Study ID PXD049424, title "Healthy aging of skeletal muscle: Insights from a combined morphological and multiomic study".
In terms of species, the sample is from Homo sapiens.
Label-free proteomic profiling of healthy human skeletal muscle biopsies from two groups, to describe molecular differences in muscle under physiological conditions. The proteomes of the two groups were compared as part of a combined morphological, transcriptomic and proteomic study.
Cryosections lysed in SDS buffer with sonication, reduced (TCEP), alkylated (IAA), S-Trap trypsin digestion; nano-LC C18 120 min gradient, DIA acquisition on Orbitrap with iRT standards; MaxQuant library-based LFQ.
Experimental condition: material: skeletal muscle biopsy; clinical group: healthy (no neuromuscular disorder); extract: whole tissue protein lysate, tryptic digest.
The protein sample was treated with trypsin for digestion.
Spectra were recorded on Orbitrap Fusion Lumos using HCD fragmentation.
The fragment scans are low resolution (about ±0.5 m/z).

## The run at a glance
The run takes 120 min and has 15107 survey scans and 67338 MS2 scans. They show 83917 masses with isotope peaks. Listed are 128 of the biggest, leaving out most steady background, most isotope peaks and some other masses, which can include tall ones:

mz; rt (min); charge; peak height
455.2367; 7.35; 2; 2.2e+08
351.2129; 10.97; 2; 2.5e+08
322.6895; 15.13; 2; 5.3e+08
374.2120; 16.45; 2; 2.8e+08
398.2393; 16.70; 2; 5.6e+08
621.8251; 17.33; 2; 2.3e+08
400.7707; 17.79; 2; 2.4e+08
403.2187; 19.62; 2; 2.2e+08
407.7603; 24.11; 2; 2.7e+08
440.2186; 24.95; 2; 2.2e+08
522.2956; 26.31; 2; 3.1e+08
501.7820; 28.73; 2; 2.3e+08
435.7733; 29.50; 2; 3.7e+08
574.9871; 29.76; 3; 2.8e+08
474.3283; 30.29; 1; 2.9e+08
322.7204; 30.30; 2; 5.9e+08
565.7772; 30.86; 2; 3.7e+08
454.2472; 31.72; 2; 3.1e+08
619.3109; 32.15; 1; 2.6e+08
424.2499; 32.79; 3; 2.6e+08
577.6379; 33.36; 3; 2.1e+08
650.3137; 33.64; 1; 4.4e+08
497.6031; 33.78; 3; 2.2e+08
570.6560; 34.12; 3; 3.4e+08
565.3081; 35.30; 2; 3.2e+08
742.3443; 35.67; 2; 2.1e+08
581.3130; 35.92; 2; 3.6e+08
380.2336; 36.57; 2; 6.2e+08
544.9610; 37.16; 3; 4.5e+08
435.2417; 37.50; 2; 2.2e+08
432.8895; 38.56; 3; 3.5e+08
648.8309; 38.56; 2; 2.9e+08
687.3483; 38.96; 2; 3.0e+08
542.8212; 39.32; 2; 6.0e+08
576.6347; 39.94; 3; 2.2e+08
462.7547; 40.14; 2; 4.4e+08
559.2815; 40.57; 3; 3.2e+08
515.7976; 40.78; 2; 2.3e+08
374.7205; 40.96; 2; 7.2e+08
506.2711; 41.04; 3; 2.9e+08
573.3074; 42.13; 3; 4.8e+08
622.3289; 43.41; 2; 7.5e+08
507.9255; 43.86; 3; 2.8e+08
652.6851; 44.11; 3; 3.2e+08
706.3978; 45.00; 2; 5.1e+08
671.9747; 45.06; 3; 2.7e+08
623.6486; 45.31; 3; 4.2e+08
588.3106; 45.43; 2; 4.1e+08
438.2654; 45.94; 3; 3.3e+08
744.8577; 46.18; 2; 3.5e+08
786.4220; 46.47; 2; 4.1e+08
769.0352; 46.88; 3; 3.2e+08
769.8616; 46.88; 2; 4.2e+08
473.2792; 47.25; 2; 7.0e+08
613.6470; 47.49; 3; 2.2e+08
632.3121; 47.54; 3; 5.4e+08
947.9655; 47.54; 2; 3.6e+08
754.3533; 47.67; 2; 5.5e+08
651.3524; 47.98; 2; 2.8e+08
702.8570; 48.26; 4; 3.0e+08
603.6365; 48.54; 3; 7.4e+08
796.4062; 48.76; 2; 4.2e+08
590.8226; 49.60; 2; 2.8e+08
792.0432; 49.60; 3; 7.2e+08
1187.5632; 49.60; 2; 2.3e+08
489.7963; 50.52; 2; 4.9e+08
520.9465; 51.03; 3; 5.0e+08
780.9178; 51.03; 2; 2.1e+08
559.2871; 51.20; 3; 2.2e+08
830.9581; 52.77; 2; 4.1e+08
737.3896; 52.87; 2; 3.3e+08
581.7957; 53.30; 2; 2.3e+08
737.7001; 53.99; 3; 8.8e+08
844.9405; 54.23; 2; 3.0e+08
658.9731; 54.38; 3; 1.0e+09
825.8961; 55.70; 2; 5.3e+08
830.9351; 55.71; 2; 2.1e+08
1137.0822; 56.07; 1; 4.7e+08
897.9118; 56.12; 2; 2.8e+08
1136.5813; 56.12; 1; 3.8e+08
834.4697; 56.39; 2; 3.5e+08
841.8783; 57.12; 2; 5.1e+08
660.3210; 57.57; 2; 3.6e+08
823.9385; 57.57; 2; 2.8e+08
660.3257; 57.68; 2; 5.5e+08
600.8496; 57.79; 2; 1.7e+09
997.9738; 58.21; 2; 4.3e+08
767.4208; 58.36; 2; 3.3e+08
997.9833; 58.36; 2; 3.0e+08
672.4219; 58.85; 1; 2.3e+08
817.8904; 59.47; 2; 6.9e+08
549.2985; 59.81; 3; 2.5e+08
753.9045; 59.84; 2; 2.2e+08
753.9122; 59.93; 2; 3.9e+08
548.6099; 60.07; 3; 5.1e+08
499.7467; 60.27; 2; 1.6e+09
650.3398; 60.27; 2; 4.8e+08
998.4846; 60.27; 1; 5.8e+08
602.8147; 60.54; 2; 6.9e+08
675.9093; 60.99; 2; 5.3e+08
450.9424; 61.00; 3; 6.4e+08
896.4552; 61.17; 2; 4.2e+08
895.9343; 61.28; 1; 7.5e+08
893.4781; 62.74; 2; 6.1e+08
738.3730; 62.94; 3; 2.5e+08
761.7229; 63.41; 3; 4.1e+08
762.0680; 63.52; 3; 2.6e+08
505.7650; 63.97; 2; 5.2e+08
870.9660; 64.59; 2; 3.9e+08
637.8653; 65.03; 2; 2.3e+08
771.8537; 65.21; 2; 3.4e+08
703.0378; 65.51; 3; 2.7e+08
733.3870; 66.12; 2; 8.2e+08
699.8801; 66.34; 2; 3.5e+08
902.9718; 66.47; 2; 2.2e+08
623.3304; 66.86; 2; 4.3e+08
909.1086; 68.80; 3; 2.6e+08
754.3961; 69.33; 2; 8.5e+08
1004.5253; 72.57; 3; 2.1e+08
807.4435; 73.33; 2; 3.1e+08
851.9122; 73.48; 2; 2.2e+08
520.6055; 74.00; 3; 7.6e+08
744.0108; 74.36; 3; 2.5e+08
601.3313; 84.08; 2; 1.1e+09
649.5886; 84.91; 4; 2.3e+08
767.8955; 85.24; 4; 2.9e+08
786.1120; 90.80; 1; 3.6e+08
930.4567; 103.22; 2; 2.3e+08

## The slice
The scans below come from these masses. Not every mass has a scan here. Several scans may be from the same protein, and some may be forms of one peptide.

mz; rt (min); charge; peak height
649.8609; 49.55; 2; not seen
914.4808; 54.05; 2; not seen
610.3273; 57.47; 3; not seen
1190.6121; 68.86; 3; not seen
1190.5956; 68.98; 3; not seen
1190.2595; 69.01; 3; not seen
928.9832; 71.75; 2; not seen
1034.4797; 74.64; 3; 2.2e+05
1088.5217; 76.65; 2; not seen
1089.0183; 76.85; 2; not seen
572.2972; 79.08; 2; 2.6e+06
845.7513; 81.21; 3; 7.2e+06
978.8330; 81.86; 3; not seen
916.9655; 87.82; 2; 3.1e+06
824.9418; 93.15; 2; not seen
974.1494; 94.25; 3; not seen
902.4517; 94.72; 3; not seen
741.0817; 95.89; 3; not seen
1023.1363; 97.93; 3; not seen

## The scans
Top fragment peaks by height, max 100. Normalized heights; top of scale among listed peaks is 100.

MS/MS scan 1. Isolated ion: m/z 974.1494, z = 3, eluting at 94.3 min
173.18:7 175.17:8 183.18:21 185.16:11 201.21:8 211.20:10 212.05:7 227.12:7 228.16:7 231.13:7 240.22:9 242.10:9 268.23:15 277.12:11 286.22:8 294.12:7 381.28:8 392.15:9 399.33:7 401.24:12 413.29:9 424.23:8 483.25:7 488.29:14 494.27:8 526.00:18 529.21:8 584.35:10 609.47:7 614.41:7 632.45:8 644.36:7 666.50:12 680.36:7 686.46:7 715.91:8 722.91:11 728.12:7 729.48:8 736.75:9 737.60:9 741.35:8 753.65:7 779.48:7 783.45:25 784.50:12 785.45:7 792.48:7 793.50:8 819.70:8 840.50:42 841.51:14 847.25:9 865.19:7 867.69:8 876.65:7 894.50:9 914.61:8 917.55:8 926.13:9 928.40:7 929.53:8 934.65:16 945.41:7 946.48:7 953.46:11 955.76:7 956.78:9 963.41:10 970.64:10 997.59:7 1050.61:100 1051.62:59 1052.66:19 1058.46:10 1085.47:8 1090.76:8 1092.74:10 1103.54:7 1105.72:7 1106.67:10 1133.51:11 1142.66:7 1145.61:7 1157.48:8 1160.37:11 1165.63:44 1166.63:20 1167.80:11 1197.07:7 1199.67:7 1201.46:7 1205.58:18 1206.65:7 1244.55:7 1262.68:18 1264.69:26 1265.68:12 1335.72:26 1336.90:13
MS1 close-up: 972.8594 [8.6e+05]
Interpretation: FGC[Glutathione]GPPVEIGPILAVDPLGPPTSPER (75%)
Protein: Titin (TTN, Q8WZ42), if the peptide is right
Explained peaks: y10+ at 1050.61, y10+ 13C at 1051.62, y11+ at 1165.63, y8+ at 840.50, y13+ at 1335.72, y12+ at 1264.69, y7+ at 783.45, b9+ at 1205.58, y10++ at 526.00, b10+ at 1262.68, y8+ 13C at 841.51, y4+ at 488.29, y13+ 13C at 1336.90, y12+ 13C at 1265.68, y7+ 13C at 784.50, y3+ at 401.24, y9+ at 953.46, b7+ at 963.41, y3++ at 201.21, y1+ at 175.17, b13++ at 793.50, y2-H2O+ at 286.22, b7-H2O+ at 945.41, y6+ at 686.46, b9+ 13C at 1206.65, b10-H2O+ at 1244.55

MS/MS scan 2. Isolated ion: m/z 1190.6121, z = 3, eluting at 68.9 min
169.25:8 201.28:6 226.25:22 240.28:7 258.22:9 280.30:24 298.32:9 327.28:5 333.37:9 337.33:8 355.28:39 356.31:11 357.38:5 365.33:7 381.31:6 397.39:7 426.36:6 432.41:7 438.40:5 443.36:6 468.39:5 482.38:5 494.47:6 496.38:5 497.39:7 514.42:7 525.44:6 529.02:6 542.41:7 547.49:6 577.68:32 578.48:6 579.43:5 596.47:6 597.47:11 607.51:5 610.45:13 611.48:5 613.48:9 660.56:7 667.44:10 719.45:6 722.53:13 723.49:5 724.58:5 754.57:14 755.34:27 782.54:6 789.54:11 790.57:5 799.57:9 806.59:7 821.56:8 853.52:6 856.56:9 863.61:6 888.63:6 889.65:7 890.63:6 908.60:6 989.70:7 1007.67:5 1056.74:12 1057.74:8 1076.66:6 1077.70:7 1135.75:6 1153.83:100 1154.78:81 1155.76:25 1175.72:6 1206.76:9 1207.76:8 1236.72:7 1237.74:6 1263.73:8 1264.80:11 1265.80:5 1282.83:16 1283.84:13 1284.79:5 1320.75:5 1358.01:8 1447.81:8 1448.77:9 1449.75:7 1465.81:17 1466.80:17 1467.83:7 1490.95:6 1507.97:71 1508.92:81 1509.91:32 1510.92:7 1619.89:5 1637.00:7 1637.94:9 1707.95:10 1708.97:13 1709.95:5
Interpretation: VSAVNAAGEGPPGETQPVTVAEPQEPPAVELDVSVK as its M+1 isotope (85%)
Protein: Titin (TTN, Q8WZ42)
Explained peaks: y11+ at 1153.83, y14+ 13C at 1508.92, y11+ 13C at 1154.78, y14+ at 1507.97, y11++ at 577.68, b16+ at 1465.81, b16+ 13C at 1466.80, y12+ at 1282.83, y14++ at 754.57, y12+ 13C at 1283.84, y16+ 13C at 1708.97, y10+ at 1056.74, y7+ at 789.54, y12-H2O+ at 1264.80, y16+ at 1707.95, b16-NH3+ at 1448.77, b10+ at 856.56, b3+ at 258.22, b9+ at 799.57, y3+ at 333.37, b7+ at 613.48, y10+ 13C at 1057.74, b2-H2O+ at 169.25, b16-H2O+ at 1447.81, b16-NH3+ 13C at 1449.75, b3-H2O+ at 240.28, b14+ at 1236.72, y4+ at 432.41, y6+ at 660.56, y15+ at 1637.00, a6+ at 514.42, b6+ at 542.41, y5+ at 547.49, a5+ at 443.36, y8+ at 888.63, y14-NH3+ at 1490.95, b7-NH3+ at 596.47, y10++ at 529.02, b14+ 13C at 1237.74, b9-NH3+ at 782.54, b6-NH3+ at 525.44, b15-NH3+ at 1320.75, y7+ 13C at 790.57

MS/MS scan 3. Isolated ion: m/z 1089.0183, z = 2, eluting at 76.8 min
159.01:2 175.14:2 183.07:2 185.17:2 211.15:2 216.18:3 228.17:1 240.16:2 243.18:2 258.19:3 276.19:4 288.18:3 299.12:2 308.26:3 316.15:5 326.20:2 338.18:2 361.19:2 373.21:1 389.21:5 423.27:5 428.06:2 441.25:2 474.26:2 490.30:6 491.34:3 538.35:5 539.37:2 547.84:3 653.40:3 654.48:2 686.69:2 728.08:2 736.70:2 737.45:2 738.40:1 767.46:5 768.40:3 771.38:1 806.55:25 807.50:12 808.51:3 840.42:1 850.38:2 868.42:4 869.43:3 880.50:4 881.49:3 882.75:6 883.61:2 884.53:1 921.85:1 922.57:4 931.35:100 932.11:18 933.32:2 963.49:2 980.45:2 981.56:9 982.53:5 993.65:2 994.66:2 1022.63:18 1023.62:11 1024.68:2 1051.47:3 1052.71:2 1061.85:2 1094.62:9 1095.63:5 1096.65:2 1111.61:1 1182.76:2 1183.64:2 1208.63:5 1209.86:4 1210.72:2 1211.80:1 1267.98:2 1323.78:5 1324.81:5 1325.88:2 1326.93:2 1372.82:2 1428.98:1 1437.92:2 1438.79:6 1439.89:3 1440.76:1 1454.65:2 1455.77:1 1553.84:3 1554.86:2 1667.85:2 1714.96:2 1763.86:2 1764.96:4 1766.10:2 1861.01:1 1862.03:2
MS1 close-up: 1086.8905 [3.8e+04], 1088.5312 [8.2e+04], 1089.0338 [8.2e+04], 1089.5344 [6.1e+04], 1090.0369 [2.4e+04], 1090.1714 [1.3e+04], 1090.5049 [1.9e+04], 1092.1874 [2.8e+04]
Interpretation: WEPPLDDGGSEIIN[Deamidated]YTLEK (70%); alternatively WEPPLDDGGSEIINYTLEK as its M+1 isotope (5%)
The 1 Da shift has two readings: isotope or deamidation.
Protein: Titin (TTN, Q8WZ42), if the peptide is right
Explained peaks for the first candidate: y17++ at 931.35, y4+ at 490.30, b2+ at 316.15, y3+ at 389.21, y12+ at 1324.81, y17-H2O++ at 922.57, y2+ at 276.19, y16+ at 1764.96, a2+ at 288.18, y2-H2O+ at 258.19, y6+ at 768.40, y5+ at 653.40, y7+ at 881.49, y4+ 13C at 491.34, y8+ at 994.66, y16+ 13C at 1766.10, y12+ 13C at 1325.88, y5+ 13C at 654.48

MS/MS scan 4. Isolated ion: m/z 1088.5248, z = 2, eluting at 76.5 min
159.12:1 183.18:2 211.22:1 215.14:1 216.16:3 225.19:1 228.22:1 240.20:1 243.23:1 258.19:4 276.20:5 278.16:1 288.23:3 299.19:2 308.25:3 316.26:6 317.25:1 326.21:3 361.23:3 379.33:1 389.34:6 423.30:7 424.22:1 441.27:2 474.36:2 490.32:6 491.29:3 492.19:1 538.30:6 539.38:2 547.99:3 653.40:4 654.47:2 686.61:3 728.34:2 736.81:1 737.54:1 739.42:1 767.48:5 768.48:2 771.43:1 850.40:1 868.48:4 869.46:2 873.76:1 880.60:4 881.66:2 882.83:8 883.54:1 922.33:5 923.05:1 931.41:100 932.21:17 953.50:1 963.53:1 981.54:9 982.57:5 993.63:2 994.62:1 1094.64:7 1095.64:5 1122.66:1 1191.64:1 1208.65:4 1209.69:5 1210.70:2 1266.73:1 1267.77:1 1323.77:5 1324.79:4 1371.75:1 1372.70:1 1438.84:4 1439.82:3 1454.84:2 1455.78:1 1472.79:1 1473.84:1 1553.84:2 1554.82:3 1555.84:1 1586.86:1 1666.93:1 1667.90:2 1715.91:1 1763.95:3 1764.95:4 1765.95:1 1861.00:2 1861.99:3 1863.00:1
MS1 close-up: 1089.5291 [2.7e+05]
Interpretation: WEPPLDDGGSEIINYTLEK (99%)
Protein: Titin (TTN, Q8WZ42)
Explained peaks: y17++ at 931.41, y4+ at 490.32, y3+ at 389.34, b2+ at 316.26, y6+ at 767.48, y2+ at 276.20, y12+ at 1323.77, y10+ at 1209.69, y12+ 13C at 1324.79, y7+ at 880.60, y5+ at 653.40, y2-H2O+ at 258.19, y16+ 13C at 1764.95, y13+ at 1438.84, y16+ at 1763.95, y13+ 13C at 1439.82, a2+ at 288.23, y14+ 13C at 1554.82, y6+ 13C at 768.48, y14+ at 1553.84, b2-NH3+ at 299.19, y17+ at 1861.00, y7+ 13C at 881.66, y8+ at 993.63, y5+ 13C at 654.47, y10+ 13C at 1210.70

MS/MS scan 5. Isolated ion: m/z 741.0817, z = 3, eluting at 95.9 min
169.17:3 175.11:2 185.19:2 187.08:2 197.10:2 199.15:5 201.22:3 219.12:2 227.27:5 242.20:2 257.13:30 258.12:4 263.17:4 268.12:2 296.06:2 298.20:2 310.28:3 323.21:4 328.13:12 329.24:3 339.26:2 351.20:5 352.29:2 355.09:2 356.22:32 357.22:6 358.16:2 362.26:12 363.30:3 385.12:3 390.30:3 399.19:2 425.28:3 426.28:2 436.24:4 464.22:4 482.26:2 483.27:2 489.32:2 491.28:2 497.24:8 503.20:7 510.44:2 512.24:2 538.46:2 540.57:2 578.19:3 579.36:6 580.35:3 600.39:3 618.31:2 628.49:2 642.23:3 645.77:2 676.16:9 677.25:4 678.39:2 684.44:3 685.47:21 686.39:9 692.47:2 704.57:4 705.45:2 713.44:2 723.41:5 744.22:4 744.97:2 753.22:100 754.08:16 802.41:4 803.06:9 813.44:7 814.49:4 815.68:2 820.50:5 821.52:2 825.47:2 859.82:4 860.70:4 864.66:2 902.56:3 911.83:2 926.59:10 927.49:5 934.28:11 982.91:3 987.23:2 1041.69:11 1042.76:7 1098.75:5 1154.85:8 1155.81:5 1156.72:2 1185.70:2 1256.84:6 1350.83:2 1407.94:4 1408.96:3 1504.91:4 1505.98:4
Interpretation: [Formyl]-VEVFDVPGPVLDLKPVVTNR (85%)
Protein: Titin (TTN, Q8WZ42)
Explained peaks: y14++ at 753.22, b3+ at 356.22, b2+ at 257.13, y6+ at 685.47, a3+ at 328.13, y9+ at 1041.69, y8+ at 926.59, y12++ at 676.16, y6+ 13C at 686.39, y10+ at 1154.85, y7+ at 813.44, b4+ at 503.20, y9+ 13C at 1042.76, b3+ 13C at 357.22, y8+ 13C at 927.49, y10+ 13C at 1155.81, y14+ 13C at 1505.98, y14+ at 1504.91, y15++ at 802.41, y13++ at 704.57, y13+ at 1407.94, y3+ at 390.30, y13+ 13C at 1408.96, b5-H2O+ at 600.39, b5+ at 618.31, y1+ at 175.11, y12+ at 1350.83

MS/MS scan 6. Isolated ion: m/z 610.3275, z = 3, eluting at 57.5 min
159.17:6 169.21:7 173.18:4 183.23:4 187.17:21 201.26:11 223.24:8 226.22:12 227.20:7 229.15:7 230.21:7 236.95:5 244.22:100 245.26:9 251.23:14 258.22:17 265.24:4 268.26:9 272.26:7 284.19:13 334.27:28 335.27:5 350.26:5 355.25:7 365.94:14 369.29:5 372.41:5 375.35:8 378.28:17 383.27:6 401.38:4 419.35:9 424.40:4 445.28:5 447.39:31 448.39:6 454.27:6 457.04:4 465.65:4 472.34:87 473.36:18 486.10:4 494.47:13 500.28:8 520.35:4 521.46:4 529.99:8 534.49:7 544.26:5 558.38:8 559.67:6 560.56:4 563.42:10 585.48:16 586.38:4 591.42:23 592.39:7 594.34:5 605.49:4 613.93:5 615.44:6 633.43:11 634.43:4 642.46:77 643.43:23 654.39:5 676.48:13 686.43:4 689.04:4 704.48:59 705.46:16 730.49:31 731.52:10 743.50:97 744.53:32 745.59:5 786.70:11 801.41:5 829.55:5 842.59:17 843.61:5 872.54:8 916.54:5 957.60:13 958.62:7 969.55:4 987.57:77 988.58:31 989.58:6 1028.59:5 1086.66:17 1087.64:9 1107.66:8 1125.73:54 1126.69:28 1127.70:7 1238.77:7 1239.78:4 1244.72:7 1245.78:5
Interpretation: AGEPVHIPADVTGLPMPK (99%)
Protein: Titin (TTN, Q8WZ42)
Explained peaks: y2+ at 244.22, y7+ at 743.50, y4+ at 472.34, b10+ at 987.57, y6+ at 642.46, b7+ at 704.48, y11+ at 1125.73, y7+ 13C at 744.53, b10+ 13C at 988.58, y11+ 13C at 1126.69, b6+ at 591.42, y6+ 13C at 643.43, y4+ 13C at 473.36, b11+ at 1086.66, b3+ at 258.22, y8+ at 842.59, y5+ at 585.48, b7+ 13C at 705.46, b10++ at 494.47, a7+ at 676.48, y9+ at 957.60, y2-H2O+ at 226.22, y15++ at 786.70, y11++ or a6+ at 563.42, b11+ 13C at 1087.64, y3+ at 375.35, y11-H2O+ at 1107.66, b9+ at 872.54, b4+ at 355.25, b6+ 13C at 592.39, y12+ at 1238.77, y9+ 13C at 958.62, b13+ at 1244.72, y10+ at 1028.59, y8+ 13C at 843.61, b13+ 13C at 1245.78, b7-H2O+ at 686.43, y12+ 13C at 1239.78, y5+ 13C at 586.38, b10-H2O+ at 969.55

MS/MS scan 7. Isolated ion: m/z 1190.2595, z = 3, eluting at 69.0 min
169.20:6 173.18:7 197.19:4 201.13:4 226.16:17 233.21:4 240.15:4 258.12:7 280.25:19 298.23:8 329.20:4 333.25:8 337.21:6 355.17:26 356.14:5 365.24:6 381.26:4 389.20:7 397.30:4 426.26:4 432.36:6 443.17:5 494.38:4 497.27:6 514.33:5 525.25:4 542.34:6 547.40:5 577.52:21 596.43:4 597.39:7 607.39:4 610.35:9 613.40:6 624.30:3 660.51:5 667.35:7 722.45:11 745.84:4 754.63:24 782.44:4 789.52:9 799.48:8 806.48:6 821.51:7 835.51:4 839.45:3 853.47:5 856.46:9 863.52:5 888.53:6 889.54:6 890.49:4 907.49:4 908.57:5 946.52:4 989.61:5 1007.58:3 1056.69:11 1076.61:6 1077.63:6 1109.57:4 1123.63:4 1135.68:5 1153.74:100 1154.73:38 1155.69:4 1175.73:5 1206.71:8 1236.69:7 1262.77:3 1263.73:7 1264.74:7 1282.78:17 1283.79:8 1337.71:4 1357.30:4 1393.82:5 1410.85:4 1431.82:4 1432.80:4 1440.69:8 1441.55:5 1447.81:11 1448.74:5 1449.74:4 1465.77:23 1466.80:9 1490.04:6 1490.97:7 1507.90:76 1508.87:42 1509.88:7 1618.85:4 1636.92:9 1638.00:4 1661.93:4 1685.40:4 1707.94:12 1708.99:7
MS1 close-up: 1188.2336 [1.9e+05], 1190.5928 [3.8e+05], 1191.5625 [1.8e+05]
Interpretation: VSAVNAAGEGPPGETQPVTVAEPQEPPAVELDVSVK (90%)
Protein: Titin (TTN, Q8WZ42)
Explained peaks: y11+ at 1153.74, y14+ at 1507.90, y14+ 13C at 1508.87, y11+ 13C at 1154.73, y14++ at 754.63, b16+ at 1465.77, y11++ at 577.52, y12+ at 1282.78, y16+ at 1707.94, y10+ at 1056.69, b16-H2O+ at 1447.81, y15+ at 1636.92, b10+ at 856.46, y7+ at 789.52, b16+ 13C at 1466.80, y3+ at 333.25, y12+ 13C at 1283.79, b9+ at 799.48, y12-H2O+ at 1264.74, b3+ at 258.12, y16+ 13C at 1708.99, b14+ at 1236.69, y4+ at 432.36, b7+ at 613.40, b6+ at 542.34, b2-H2O+ at 169.20, y8+ at 888.53, y6+ at 660.51, y5+ at 547.40, y13-NH3+ at 1393.82, a6+ at 514.33, b7-NH3+ at 596.43, y15+ 13C at 1638.00, b9-NH3+ at 782.44, b18+ at 1661.93, y26++ at 1357.30, b15+ at 1337.71, y13+ at 1410.85, b10-NH3+ at 839.45

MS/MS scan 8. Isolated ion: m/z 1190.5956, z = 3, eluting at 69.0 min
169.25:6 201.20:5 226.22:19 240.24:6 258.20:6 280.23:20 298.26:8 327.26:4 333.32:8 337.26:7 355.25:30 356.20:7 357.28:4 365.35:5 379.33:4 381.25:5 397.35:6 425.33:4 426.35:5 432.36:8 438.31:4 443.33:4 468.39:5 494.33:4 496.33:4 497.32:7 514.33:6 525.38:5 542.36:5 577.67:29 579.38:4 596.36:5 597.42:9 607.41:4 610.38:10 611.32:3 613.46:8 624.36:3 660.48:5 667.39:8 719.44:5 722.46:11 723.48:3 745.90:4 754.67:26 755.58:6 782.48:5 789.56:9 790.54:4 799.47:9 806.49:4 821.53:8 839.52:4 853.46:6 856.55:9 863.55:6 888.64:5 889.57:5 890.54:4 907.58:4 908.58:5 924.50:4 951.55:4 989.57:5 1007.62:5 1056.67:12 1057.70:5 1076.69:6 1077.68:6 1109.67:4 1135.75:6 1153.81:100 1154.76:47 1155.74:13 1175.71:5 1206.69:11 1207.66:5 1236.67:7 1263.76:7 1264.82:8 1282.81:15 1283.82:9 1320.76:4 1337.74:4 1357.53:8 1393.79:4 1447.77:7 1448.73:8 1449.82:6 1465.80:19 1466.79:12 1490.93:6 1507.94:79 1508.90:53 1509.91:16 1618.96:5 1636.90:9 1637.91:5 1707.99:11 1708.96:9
Interpretation: VSAVNAAGEGPPGETQPVTVAEPQEPPAVELDVSVK as its M+1 isotope (40%); alternatively VSAVNAAGEGPPGETQPVTVAEPQ[Deamidated]EPPAVELDVSVK (30%); alternatively VSAVNAAGEGPPGETQ[Deamidated]PVTVAEPQEPPAVELDVSVK (15%)
Protein: Titin (TTN, Q8WZ42)
Explained peaks for the first candidate: y11+ at 1153.81, y14+ at 1507.94, y14+ 13C at 1508.90, y11+ 13C at 1154.76, y11++ at 577.67, y14++ at 754.67, b16+ at 1465.80, y12+ at 1282.81, b16+ 13C at 1466.79, y10+ at 1056.67, y16+ at 1707.99, y7+ at 789.56, y12+ 13C at 1283.82, b9+ at 799.47, b10+ at 856.55, y16+ 13C at 1708.96, y15+ at 1636.90, y12-H2O+ at 1264.82, y26++ at 1357.53, y3+ at 333.32, b16-NH3+ at 1448.73, b7+ at 613.46, y4+ at 432.36, b14+ at 1236.67, b16-H2O+ at 1447.77, b2-H2O+ at 169.25, b3+ at 258.20, b16-NH3+ 13C at 1449.82, b3-H2O+ at 240.24, y14-NH3+ at 1490.93, y8+ at 888.64, b6+ at 542.36, b9-NH3+ at 782.48, y15+ 13C at 1637.91, y6+ at 660.48, y10+ 13C at 1057.70, b6-NH3+ at 525.38, a5+ at 443.33, b15+ at 1337.74, y13-NH3+ at 1393.79, b10-NH3+ at 839.52, y7+ 13C at 790.54, b15-NH3+ at 1320.76

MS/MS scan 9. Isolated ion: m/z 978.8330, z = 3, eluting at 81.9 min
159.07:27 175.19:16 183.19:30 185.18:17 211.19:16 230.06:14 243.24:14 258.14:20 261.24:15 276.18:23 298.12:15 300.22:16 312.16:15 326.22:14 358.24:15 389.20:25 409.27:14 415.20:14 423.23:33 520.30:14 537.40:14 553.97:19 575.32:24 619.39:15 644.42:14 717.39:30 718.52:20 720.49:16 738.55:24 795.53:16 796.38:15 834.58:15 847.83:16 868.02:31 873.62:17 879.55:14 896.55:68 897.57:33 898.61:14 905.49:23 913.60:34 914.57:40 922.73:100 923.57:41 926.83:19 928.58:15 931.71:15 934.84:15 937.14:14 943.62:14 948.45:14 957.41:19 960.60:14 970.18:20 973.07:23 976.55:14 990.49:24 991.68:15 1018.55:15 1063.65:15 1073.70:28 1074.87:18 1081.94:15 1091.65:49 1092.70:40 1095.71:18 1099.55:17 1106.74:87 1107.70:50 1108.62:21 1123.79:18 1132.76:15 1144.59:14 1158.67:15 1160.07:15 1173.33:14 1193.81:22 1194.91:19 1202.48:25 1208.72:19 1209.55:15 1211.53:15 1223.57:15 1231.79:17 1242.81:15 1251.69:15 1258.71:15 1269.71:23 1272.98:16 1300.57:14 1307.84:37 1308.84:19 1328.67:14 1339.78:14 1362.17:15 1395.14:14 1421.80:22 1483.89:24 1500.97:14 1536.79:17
Interpretation: TKGSMLVSWTPPLDNGGSPITGYWLEK (99%)
Protein: Titin (TTN, Q8WZ42)
Explained peaks: y17++ at 922.73, y9+ at 1106.74, y7+ at 896.55, y9+ 13C at 1107.70, b10+ at 1091.65, b10+ 13C at 1092.70, y12+ at 1307.84, y17-H2O++ at 913.60, y7+ 13C at 897.57, b7+ at 717.39, b10-H2O+ at 1073.70, imm(W) at 159.07, y3+ at 389.20, y5+ at 738.55, y4+ at 575.32, b9+ at 990.49, y2+ at 276.18, y13+ at 1421.80, y10+ at 1193.81, y12+ 13C at 1308.84, y9++ at 553.97, y10+ 13C at 1194.91, b10-H2O+ 13C at 1074.87, y14+ at 1536.79, y6+ at 795.53, b9+ 13C at 991.68, b26++ at 1395.14, b2+ at 230.06

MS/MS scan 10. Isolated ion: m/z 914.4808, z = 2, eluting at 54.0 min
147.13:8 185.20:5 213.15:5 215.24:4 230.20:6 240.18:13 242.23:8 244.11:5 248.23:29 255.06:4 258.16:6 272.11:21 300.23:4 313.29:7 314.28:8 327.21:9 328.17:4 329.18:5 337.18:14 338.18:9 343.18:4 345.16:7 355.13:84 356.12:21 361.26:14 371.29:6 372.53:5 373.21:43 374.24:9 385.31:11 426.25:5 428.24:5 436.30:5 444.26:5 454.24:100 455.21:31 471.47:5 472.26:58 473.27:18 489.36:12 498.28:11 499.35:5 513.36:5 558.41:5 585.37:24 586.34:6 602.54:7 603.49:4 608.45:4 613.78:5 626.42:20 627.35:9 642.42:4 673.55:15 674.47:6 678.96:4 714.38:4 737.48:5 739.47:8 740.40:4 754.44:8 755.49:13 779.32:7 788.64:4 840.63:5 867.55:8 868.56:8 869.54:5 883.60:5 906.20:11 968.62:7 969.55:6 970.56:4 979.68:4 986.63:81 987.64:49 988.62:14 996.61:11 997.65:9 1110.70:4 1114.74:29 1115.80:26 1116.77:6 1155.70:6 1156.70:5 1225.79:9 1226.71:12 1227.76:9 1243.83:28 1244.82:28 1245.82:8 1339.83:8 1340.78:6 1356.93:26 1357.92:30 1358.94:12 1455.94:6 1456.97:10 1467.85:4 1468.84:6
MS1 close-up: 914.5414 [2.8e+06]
Interpretation: [Formyl]-NETVIEKPTDALQITK (90%)
Protein: Titin (TTN, Q8WZ42)
Explained peaks: b4-H2O+ at 454.24, b3-H2O+ at 355.13, y9+ at 986.63, b4+ at 472.26, y9+ 13C at 987.64, b3+ at 373.21, b4-H2O+ 13C at 455.21, y10+ at 1114.74, y2+ at 248.23, y11+ at 1243.83, y12+ at 1356.93, y10+ 13C at 1115.80, b5+ at 585.37, b2+ at 272.11, b4+ 13C at 473.27, y6+ at 673.55, y3+ at 361.26, b11+ at 1226.71, y4+ at 489.36, b3+ 13C at 374.24, b11+ 13C at 1227.76, y11-H2O+ at 1225.79, y1+ at 147.13, a3+ at 345.16, y9-H2O+ at 968.62, y5+ at 602.54, y2-H2O+ at 230.20, y6+ 13C at 674.47, b10+ at 1155.70, b5+ 13C at 586.34, y13+ at 1455.94, a2+ at 244.11, b10+ 13C at 1156.70, a4+ at 444.26, b2-NH3+ at 255.06, y7+ at 788.64, b6+ at 714.38, b13+ at 1467.85, y12++ at 678.96

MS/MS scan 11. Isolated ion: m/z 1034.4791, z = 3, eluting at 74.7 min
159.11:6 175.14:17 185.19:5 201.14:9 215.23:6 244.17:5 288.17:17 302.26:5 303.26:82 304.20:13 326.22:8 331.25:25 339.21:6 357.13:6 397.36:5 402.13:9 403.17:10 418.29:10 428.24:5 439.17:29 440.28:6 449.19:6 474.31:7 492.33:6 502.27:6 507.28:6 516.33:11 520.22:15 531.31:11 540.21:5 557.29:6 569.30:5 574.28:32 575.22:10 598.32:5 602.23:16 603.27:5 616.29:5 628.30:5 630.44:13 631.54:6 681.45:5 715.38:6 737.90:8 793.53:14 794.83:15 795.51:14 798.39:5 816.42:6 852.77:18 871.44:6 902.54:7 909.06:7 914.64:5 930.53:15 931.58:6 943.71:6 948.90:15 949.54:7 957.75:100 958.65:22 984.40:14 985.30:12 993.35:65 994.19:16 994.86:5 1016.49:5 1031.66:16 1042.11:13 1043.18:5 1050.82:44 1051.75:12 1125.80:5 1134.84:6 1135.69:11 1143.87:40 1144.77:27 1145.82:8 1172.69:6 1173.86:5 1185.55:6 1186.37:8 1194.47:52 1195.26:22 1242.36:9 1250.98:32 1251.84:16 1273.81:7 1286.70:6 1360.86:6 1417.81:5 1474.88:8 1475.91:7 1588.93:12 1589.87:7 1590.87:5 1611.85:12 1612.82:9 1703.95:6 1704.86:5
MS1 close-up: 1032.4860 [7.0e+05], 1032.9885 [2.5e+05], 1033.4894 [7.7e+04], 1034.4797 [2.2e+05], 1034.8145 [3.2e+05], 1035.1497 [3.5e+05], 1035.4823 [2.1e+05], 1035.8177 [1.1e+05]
Interpretation: AESC[Trioxidation]YLTWDAPLDNGGSEITHYVIDKR (90%)
Protein: Titin (TTN, Q8WZ42)
Explained peaks: y17++ at 957.75, y2+ at 303.26, y18++ at 993.35, y21++ at 1194.47, y19++ at 1050.82, y20++ at 1143.87, a5+ at 574.28, y22++ at 1250.98, b4+ at 439.17, y15++ at 852.77, b3+ at 288.17, y1+ at 175.14, b5+ at 602.23, y8+ at 1031.66, y7+ at 930.53, y14++ at 794.83, y6+ at 793.53, b8-H2O+ at 984.40, y5+ at 630.44, y14+ at 1588.93, y4+ at 531.31, y8++ at 516.33, y3+ at 418.29, b2+ at 201.14, y13+ at 1474.88, y13++ at 737.90, y16++ at 909.06, y14+ 13C at 1589.87, y13+ 13C at 1475.91, y10+ at 1273.81, y7+ 13C at 931.58, b4+ 13C at 440.28, b7+ at 816.42, imm(W) at 159.11, y11+ at 1360.86, b6+ at 715.38, b16++ at 871.44, y5+ 13C at 631.54, y15+ at 1703.95, b7-H2O+ at 798.39, y15+ 13C at 1704.86, b5+ 13C at 603.27, y6++ at 397.36, y12+ at 1417.81

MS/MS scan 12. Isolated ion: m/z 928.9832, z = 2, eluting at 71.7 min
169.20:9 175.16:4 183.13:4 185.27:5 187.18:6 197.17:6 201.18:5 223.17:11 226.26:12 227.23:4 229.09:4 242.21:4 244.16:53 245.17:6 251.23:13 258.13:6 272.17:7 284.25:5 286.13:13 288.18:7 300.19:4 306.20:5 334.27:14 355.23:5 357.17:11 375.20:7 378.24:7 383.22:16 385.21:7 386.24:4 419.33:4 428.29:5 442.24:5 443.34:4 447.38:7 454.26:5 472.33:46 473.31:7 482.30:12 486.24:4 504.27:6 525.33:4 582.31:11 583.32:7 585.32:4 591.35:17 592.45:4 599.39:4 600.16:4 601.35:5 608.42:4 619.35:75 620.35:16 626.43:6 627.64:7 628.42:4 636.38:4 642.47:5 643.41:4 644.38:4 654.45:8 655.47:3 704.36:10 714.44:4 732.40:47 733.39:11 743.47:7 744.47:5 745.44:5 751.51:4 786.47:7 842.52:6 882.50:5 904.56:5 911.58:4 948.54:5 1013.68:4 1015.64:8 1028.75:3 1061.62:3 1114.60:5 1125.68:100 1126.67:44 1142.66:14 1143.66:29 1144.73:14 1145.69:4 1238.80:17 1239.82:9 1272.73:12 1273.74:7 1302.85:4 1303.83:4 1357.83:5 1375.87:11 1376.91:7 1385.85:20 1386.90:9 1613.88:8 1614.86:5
Relative to scan 6, this peptide measures about 27.99 Da heavier. Shared peaks include that scan's y5+, y6+, y7+, y8+, y10+, y11+, y12+ and y15++. Shifted by that mass: scan 6's b3+ to 286.13, b4+ to 383.22, b6+ to 619.35, b7+ to 732.40, b10+ to 1015.64.
Interpretation: [Formyl]-AGEPVHIPADVTGLPMPK (90%)
Protein: Titin (TTN, Q8WZ42)
Explained peaks: y11+ at 1125.68, b6+ at 619.35, y2+ at 244.16, b7+ at 732.40, y4+ at 472.33, y11+ 13C at 1126.67, b14+ at 1385.85, y12+ at 1238.80, a6+ at 591.35, b4+ at 383.22, b6+ 13C at 620.35, b3+ at 286.13, b5+ at 482.30, b13+ at 1272.73, y2-H2O+ at 226.26, b7+ 13C at 733.39, y13+ at 1375.87, y3-H2O+ at 357.17, a7+ at 704.36, b14+ 13C at 1386.90, y12+ 13C at 1239.82, b16+ at 1613.88, b10+ at 1015.64, y15++ at 786.47, y4+ 13C at 473.31, y13+ 13C at 1376.91, y7+ at 743.47, y3+ at 375.20, b13+ 13C at 1273.74, a3+ at 258.13, y8+ at 842.52, y6+ at 642.47, a4+ at 355.23, b11+ at 1114.60, b9-H2O+ at 882.50, b16+ 13C at 1614.86, b6-H2O+ at 601.35, y5+ at 585.32, b7-H2O+ at 714.44, y10+ at 1028.75

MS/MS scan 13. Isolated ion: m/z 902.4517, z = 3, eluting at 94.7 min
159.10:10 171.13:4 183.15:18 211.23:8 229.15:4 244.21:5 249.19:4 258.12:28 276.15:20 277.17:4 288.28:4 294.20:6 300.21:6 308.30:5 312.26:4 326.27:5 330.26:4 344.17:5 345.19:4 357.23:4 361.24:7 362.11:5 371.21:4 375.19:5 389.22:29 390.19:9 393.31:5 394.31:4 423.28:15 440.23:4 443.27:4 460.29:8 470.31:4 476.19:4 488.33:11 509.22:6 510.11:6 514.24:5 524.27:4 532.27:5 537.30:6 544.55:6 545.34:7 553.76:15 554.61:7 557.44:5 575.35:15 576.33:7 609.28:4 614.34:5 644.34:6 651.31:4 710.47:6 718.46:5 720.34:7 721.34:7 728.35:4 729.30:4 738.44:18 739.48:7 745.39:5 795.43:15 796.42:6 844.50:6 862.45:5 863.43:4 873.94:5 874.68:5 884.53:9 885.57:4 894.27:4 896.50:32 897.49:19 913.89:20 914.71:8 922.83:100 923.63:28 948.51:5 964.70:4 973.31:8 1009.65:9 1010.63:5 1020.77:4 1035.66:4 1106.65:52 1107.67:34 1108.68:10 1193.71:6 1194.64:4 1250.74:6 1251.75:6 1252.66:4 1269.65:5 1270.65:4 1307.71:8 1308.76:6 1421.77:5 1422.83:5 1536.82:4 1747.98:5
Compared with scan 9, the neutral mass is about 229.14 Da lighter. The peaks in common include scan 9's y7+, y9+, y9++, y10+, y12+, y13+, y14+ and y17++. Shifted by that mass: scan 9's b7+ to 488.33 (b5+ here), b10+ to 862.45 (b8+ here).
Interpretation: GSMLVSWTPPLDNGGSPITGYWLEK (99%)
Protein: Titin (TTN, Q8WZ42)
Explained peaks: y17++ at 922.83, y9+ at 1106.65, y9+ 13C at 1107.67, y7+ at 896.50, b4+ or y3+ at 389.22, b3-H2O+ at 258.12, y2+ or b3+ at 276.15, y7+ 13C at 897.49, y5+ at 738.44, y4+ or b6+ at 575.35, y9++ at 553.76, y6+ at 795.43, b5+ at 488.33, imm(W) at 159.10, y8+ at 1009.65, y18++ at 973.31, y12+ at 1307.71, a5+ at 460.29, y5+ 13C at 739.48, b8-H2O+ at 844.50, y6+ 13C at 796.42, y10+ at 1193.71, y11+ at 1250.74, y12+ 13C at 1308.76, b8+ at 862.45, y8+ 13C at 1010.63, y16++ at 873.94, y13+ at 1421.77, y13+ 13C at 1422.83, b5-H2O+ at 470.31, y14+ at 1536.82, y10+ 13C at 1194.64, b14++ at 728.35

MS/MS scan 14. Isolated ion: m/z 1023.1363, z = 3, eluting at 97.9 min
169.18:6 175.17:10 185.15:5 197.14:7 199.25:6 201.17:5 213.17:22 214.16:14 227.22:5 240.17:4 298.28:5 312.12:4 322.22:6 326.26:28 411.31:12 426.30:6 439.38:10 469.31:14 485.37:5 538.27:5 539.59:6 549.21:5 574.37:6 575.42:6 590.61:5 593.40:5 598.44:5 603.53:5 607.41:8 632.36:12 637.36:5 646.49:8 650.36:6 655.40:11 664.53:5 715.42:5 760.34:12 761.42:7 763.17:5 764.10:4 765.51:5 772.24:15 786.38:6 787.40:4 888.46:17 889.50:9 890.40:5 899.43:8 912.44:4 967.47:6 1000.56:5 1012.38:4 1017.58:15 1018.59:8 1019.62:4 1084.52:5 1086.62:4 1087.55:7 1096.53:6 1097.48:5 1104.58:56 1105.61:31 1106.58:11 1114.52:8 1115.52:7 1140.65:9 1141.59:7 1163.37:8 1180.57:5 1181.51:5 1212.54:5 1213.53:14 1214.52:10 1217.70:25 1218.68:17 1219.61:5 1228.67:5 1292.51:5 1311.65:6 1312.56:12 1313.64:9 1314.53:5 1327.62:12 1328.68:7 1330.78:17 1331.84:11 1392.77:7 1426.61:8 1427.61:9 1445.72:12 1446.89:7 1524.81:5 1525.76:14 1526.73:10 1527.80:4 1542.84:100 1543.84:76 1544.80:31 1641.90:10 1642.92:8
Interpretation: VNPDC[Glutathione]GSTTFVVPDLLSEQQYFFR (75%)
Protein: Titin (TTN, Q8WZ42), if the peptide is right
Explained peaks: y12+ at 1542.84, y12+ 13C at 1543.84, y8+ at 1104.58, y8+ 13C at 1105.61, y9+ at 1217.70, y6+ at 888.46, y10+ at 1330.78, y12++ at 772.24, y7+ at 1017.58, y3+ at 469.31, b12+ or y12-NH3+ at 1525.76, y11+ at 1445.72, y4+ at 632.36, b10+ at 1327.62, y5+ at 760.34, y10+ 13C at 1331.84, y13+ at 1641.90, y1+ at 175.17, y6+ 13C at 889.50, y22++ at 1427.61, y7+ 13C at 1018.59, y13+ 13C at 1642.92, b11+ at 1426.61, b2-NH3+ at 197.14, b10+ 13C at 1328.68, y5+ 13C at 761.42, y11+ 13C at 1446.89, y8-NH3+ at 1087.55, y2+ at 322.22, b4+ at 426.30, b9+ at 1180.57, y7-NH3+ at 1000.56, y12-H2O+ at 1524.81, b9+ 13C at 1181.51, y8-H2O+ at 1086.62

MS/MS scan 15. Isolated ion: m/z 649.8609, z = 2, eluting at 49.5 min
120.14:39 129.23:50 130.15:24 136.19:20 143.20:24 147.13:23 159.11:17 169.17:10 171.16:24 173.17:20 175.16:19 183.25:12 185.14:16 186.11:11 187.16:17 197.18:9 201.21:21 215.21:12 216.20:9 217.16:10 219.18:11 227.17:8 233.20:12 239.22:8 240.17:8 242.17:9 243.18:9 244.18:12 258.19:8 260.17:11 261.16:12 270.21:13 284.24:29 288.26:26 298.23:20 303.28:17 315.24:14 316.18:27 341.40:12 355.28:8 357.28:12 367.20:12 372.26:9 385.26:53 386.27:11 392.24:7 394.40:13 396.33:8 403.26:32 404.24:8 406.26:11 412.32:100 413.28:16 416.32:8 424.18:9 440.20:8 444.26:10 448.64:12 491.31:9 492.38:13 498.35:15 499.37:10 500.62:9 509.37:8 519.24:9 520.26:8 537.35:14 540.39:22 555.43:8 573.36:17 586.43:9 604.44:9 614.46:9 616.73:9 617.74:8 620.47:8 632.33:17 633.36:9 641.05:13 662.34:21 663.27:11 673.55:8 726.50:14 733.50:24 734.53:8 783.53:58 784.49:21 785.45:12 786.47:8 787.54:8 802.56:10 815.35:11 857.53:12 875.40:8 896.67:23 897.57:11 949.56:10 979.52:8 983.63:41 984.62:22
Interpretation: [Formyl]-SSISLGWKPPAK (85%)
Protein: Titin (TTN, Q8WZ42)
Explained peaks: y4+ at 412.32, y7+ at 783.53, b4-H2O+ at 385.26, y1-H2O+ at 129.23, y9+ at 983.63, b4+ at 403.26, b3+ at 316.18, a3+ at 288.26, y8+ at 896.67, y1+ at 147.13, y5+ at 540.39, y2-NH3+ at 201.21, y7+ 13C at 784.49, b3-H2O+ or y3-NH3+ at 298.23, a2+ at 175.16, b6+ at 573.36, imm(W) at 159.11, y4+ 13C at 413.28, b2-H2O+ at 185.14, b5-H2O+ at 498.35, y6+ at 726.50, y3+ at 315.24, parent-H2O++ at 641.05, y8+ 13C at 897.57, b4-H2O+ 13C at 386.27, b4+ 13C at 404.24, y7++ at 392.24

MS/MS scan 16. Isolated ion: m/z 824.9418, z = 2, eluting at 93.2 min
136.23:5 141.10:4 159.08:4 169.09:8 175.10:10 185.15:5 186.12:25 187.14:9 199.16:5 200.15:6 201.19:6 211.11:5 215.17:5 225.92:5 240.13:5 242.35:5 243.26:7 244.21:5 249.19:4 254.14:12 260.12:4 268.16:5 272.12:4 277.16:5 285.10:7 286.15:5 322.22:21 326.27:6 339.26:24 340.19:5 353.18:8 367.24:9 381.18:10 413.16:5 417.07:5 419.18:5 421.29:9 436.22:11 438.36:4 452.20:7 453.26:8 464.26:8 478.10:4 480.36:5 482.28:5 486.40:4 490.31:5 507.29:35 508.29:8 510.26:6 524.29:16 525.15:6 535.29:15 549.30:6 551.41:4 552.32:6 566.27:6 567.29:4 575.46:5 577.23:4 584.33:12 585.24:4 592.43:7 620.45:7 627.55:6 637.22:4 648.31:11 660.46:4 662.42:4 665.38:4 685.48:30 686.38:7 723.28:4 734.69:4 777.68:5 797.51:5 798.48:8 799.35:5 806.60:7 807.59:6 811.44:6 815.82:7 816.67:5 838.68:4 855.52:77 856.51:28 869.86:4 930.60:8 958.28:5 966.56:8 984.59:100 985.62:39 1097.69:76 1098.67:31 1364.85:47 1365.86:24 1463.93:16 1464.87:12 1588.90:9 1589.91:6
Interpretation: ANVD[Dehydrated]GLLEGLTYVFR (85%)
Protein: Titin (TTN, Q8WZ42)
Explained peaks: y8+ at 984.59, y7+ at 855.52, y9+ at 1097.69, y12+ at 1364.85, y8+ 13C at 985.62, y9+ 13C at 1098.67, y5+ at 685.48, y7+ 13C at 856.51, b2+ at 186.12, y12+ 13C at 1365.86, y2+ at 322.22, y13+ at 1463.93, a6+ at 524.29, b6-NH3+ at 535.29, y4+ at 584.33, y13+ 13C at 1464.87, b7-NH3+ at 648.31, y1+ at 175.10, y3+ at 421.29, y6+ at 798.48, b2-NH3+ at 169.09, y8-H2O+ at 966.56, y5+ 13C at 686.38, b3+ at 285.10, b6+ at 552.32, y4-H2O+ at 566.27, y6+ 13C at 799.35, b3-NH3+ at 268.16, imm(Y) at 136.23, b7+ at 665.38, y4+ 13C at 585.24

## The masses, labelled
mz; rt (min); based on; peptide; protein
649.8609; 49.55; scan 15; [Formyl]-SSISLGWKPPAK; TTN
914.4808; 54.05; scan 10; [Formyl]-NETVIEKPTDALQITK; TTN
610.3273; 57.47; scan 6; AGEPVHIPADVTGLPMPK; TTN
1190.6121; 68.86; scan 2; VSAVNAAGEGPPGETQPVTVAEPQEPPAVELDVSVK as its M+1 isotope; TTN
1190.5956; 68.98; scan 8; VSAVNAAGEGPPGETQPVTVAEPQEPPAVELDVSVK as its M+1 isotope (modification uncertain); TTN
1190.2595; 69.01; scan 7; VSAVNAAGEGPPGETQPVTVAEPQEPPAVELDVSVK; TTN
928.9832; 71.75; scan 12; [Formyl]-AGEPVHIPADVTGLPMPK; TTN
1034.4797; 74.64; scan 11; AESC[Trioxidation]YLTWDAPLDNGGSEITHYVIDKR; TTN
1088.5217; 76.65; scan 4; WEPPLDDGGSEIINYTLEK; TTN
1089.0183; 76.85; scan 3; WEPPLDDGGSEIIN[Deamidated]YTLEK (uncertain); TTN, if the peptide is right
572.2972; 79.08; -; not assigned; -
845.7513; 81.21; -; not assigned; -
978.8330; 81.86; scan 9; TKGSMLVSWTPPLDNGGSPITGYWLEK; TTN
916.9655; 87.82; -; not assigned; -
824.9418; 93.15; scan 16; ANVD[Dehydrated]GLLEGLTYVFR; TTN
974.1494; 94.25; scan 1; FGC[Glutathione]GPPVEIGPILAVDPLGPPTSPER (uncertain); TTN, if the peptide is right
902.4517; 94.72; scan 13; GSMLVSWTPPLDNGGSPITGYWLEK; TTN
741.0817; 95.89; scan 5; [Formyl]-VEVFDVPGPVLDLKPVVTNR; TTN
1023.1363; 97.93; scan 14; VNPDC[Glutathione]GSTTFVVPDLLSEQQYFFR (uncertain); TTN, if the peptide is right

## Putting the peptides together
- Scans 2, 4, 5, 6, 7, 8, 9, 10, 11, 12, 13, 15 and 16: 10 peptides of Titin (TTN, Q8WZ42). These scans cover residues 15749-15767, 15888-15902, 16003-16038, 16118-16137, 16339-16356, 16362-16377, 16438-16464, 16538-16564 and 16646-16657 of its 34350 residues. Scans 1, 3 and 14 may belong here too.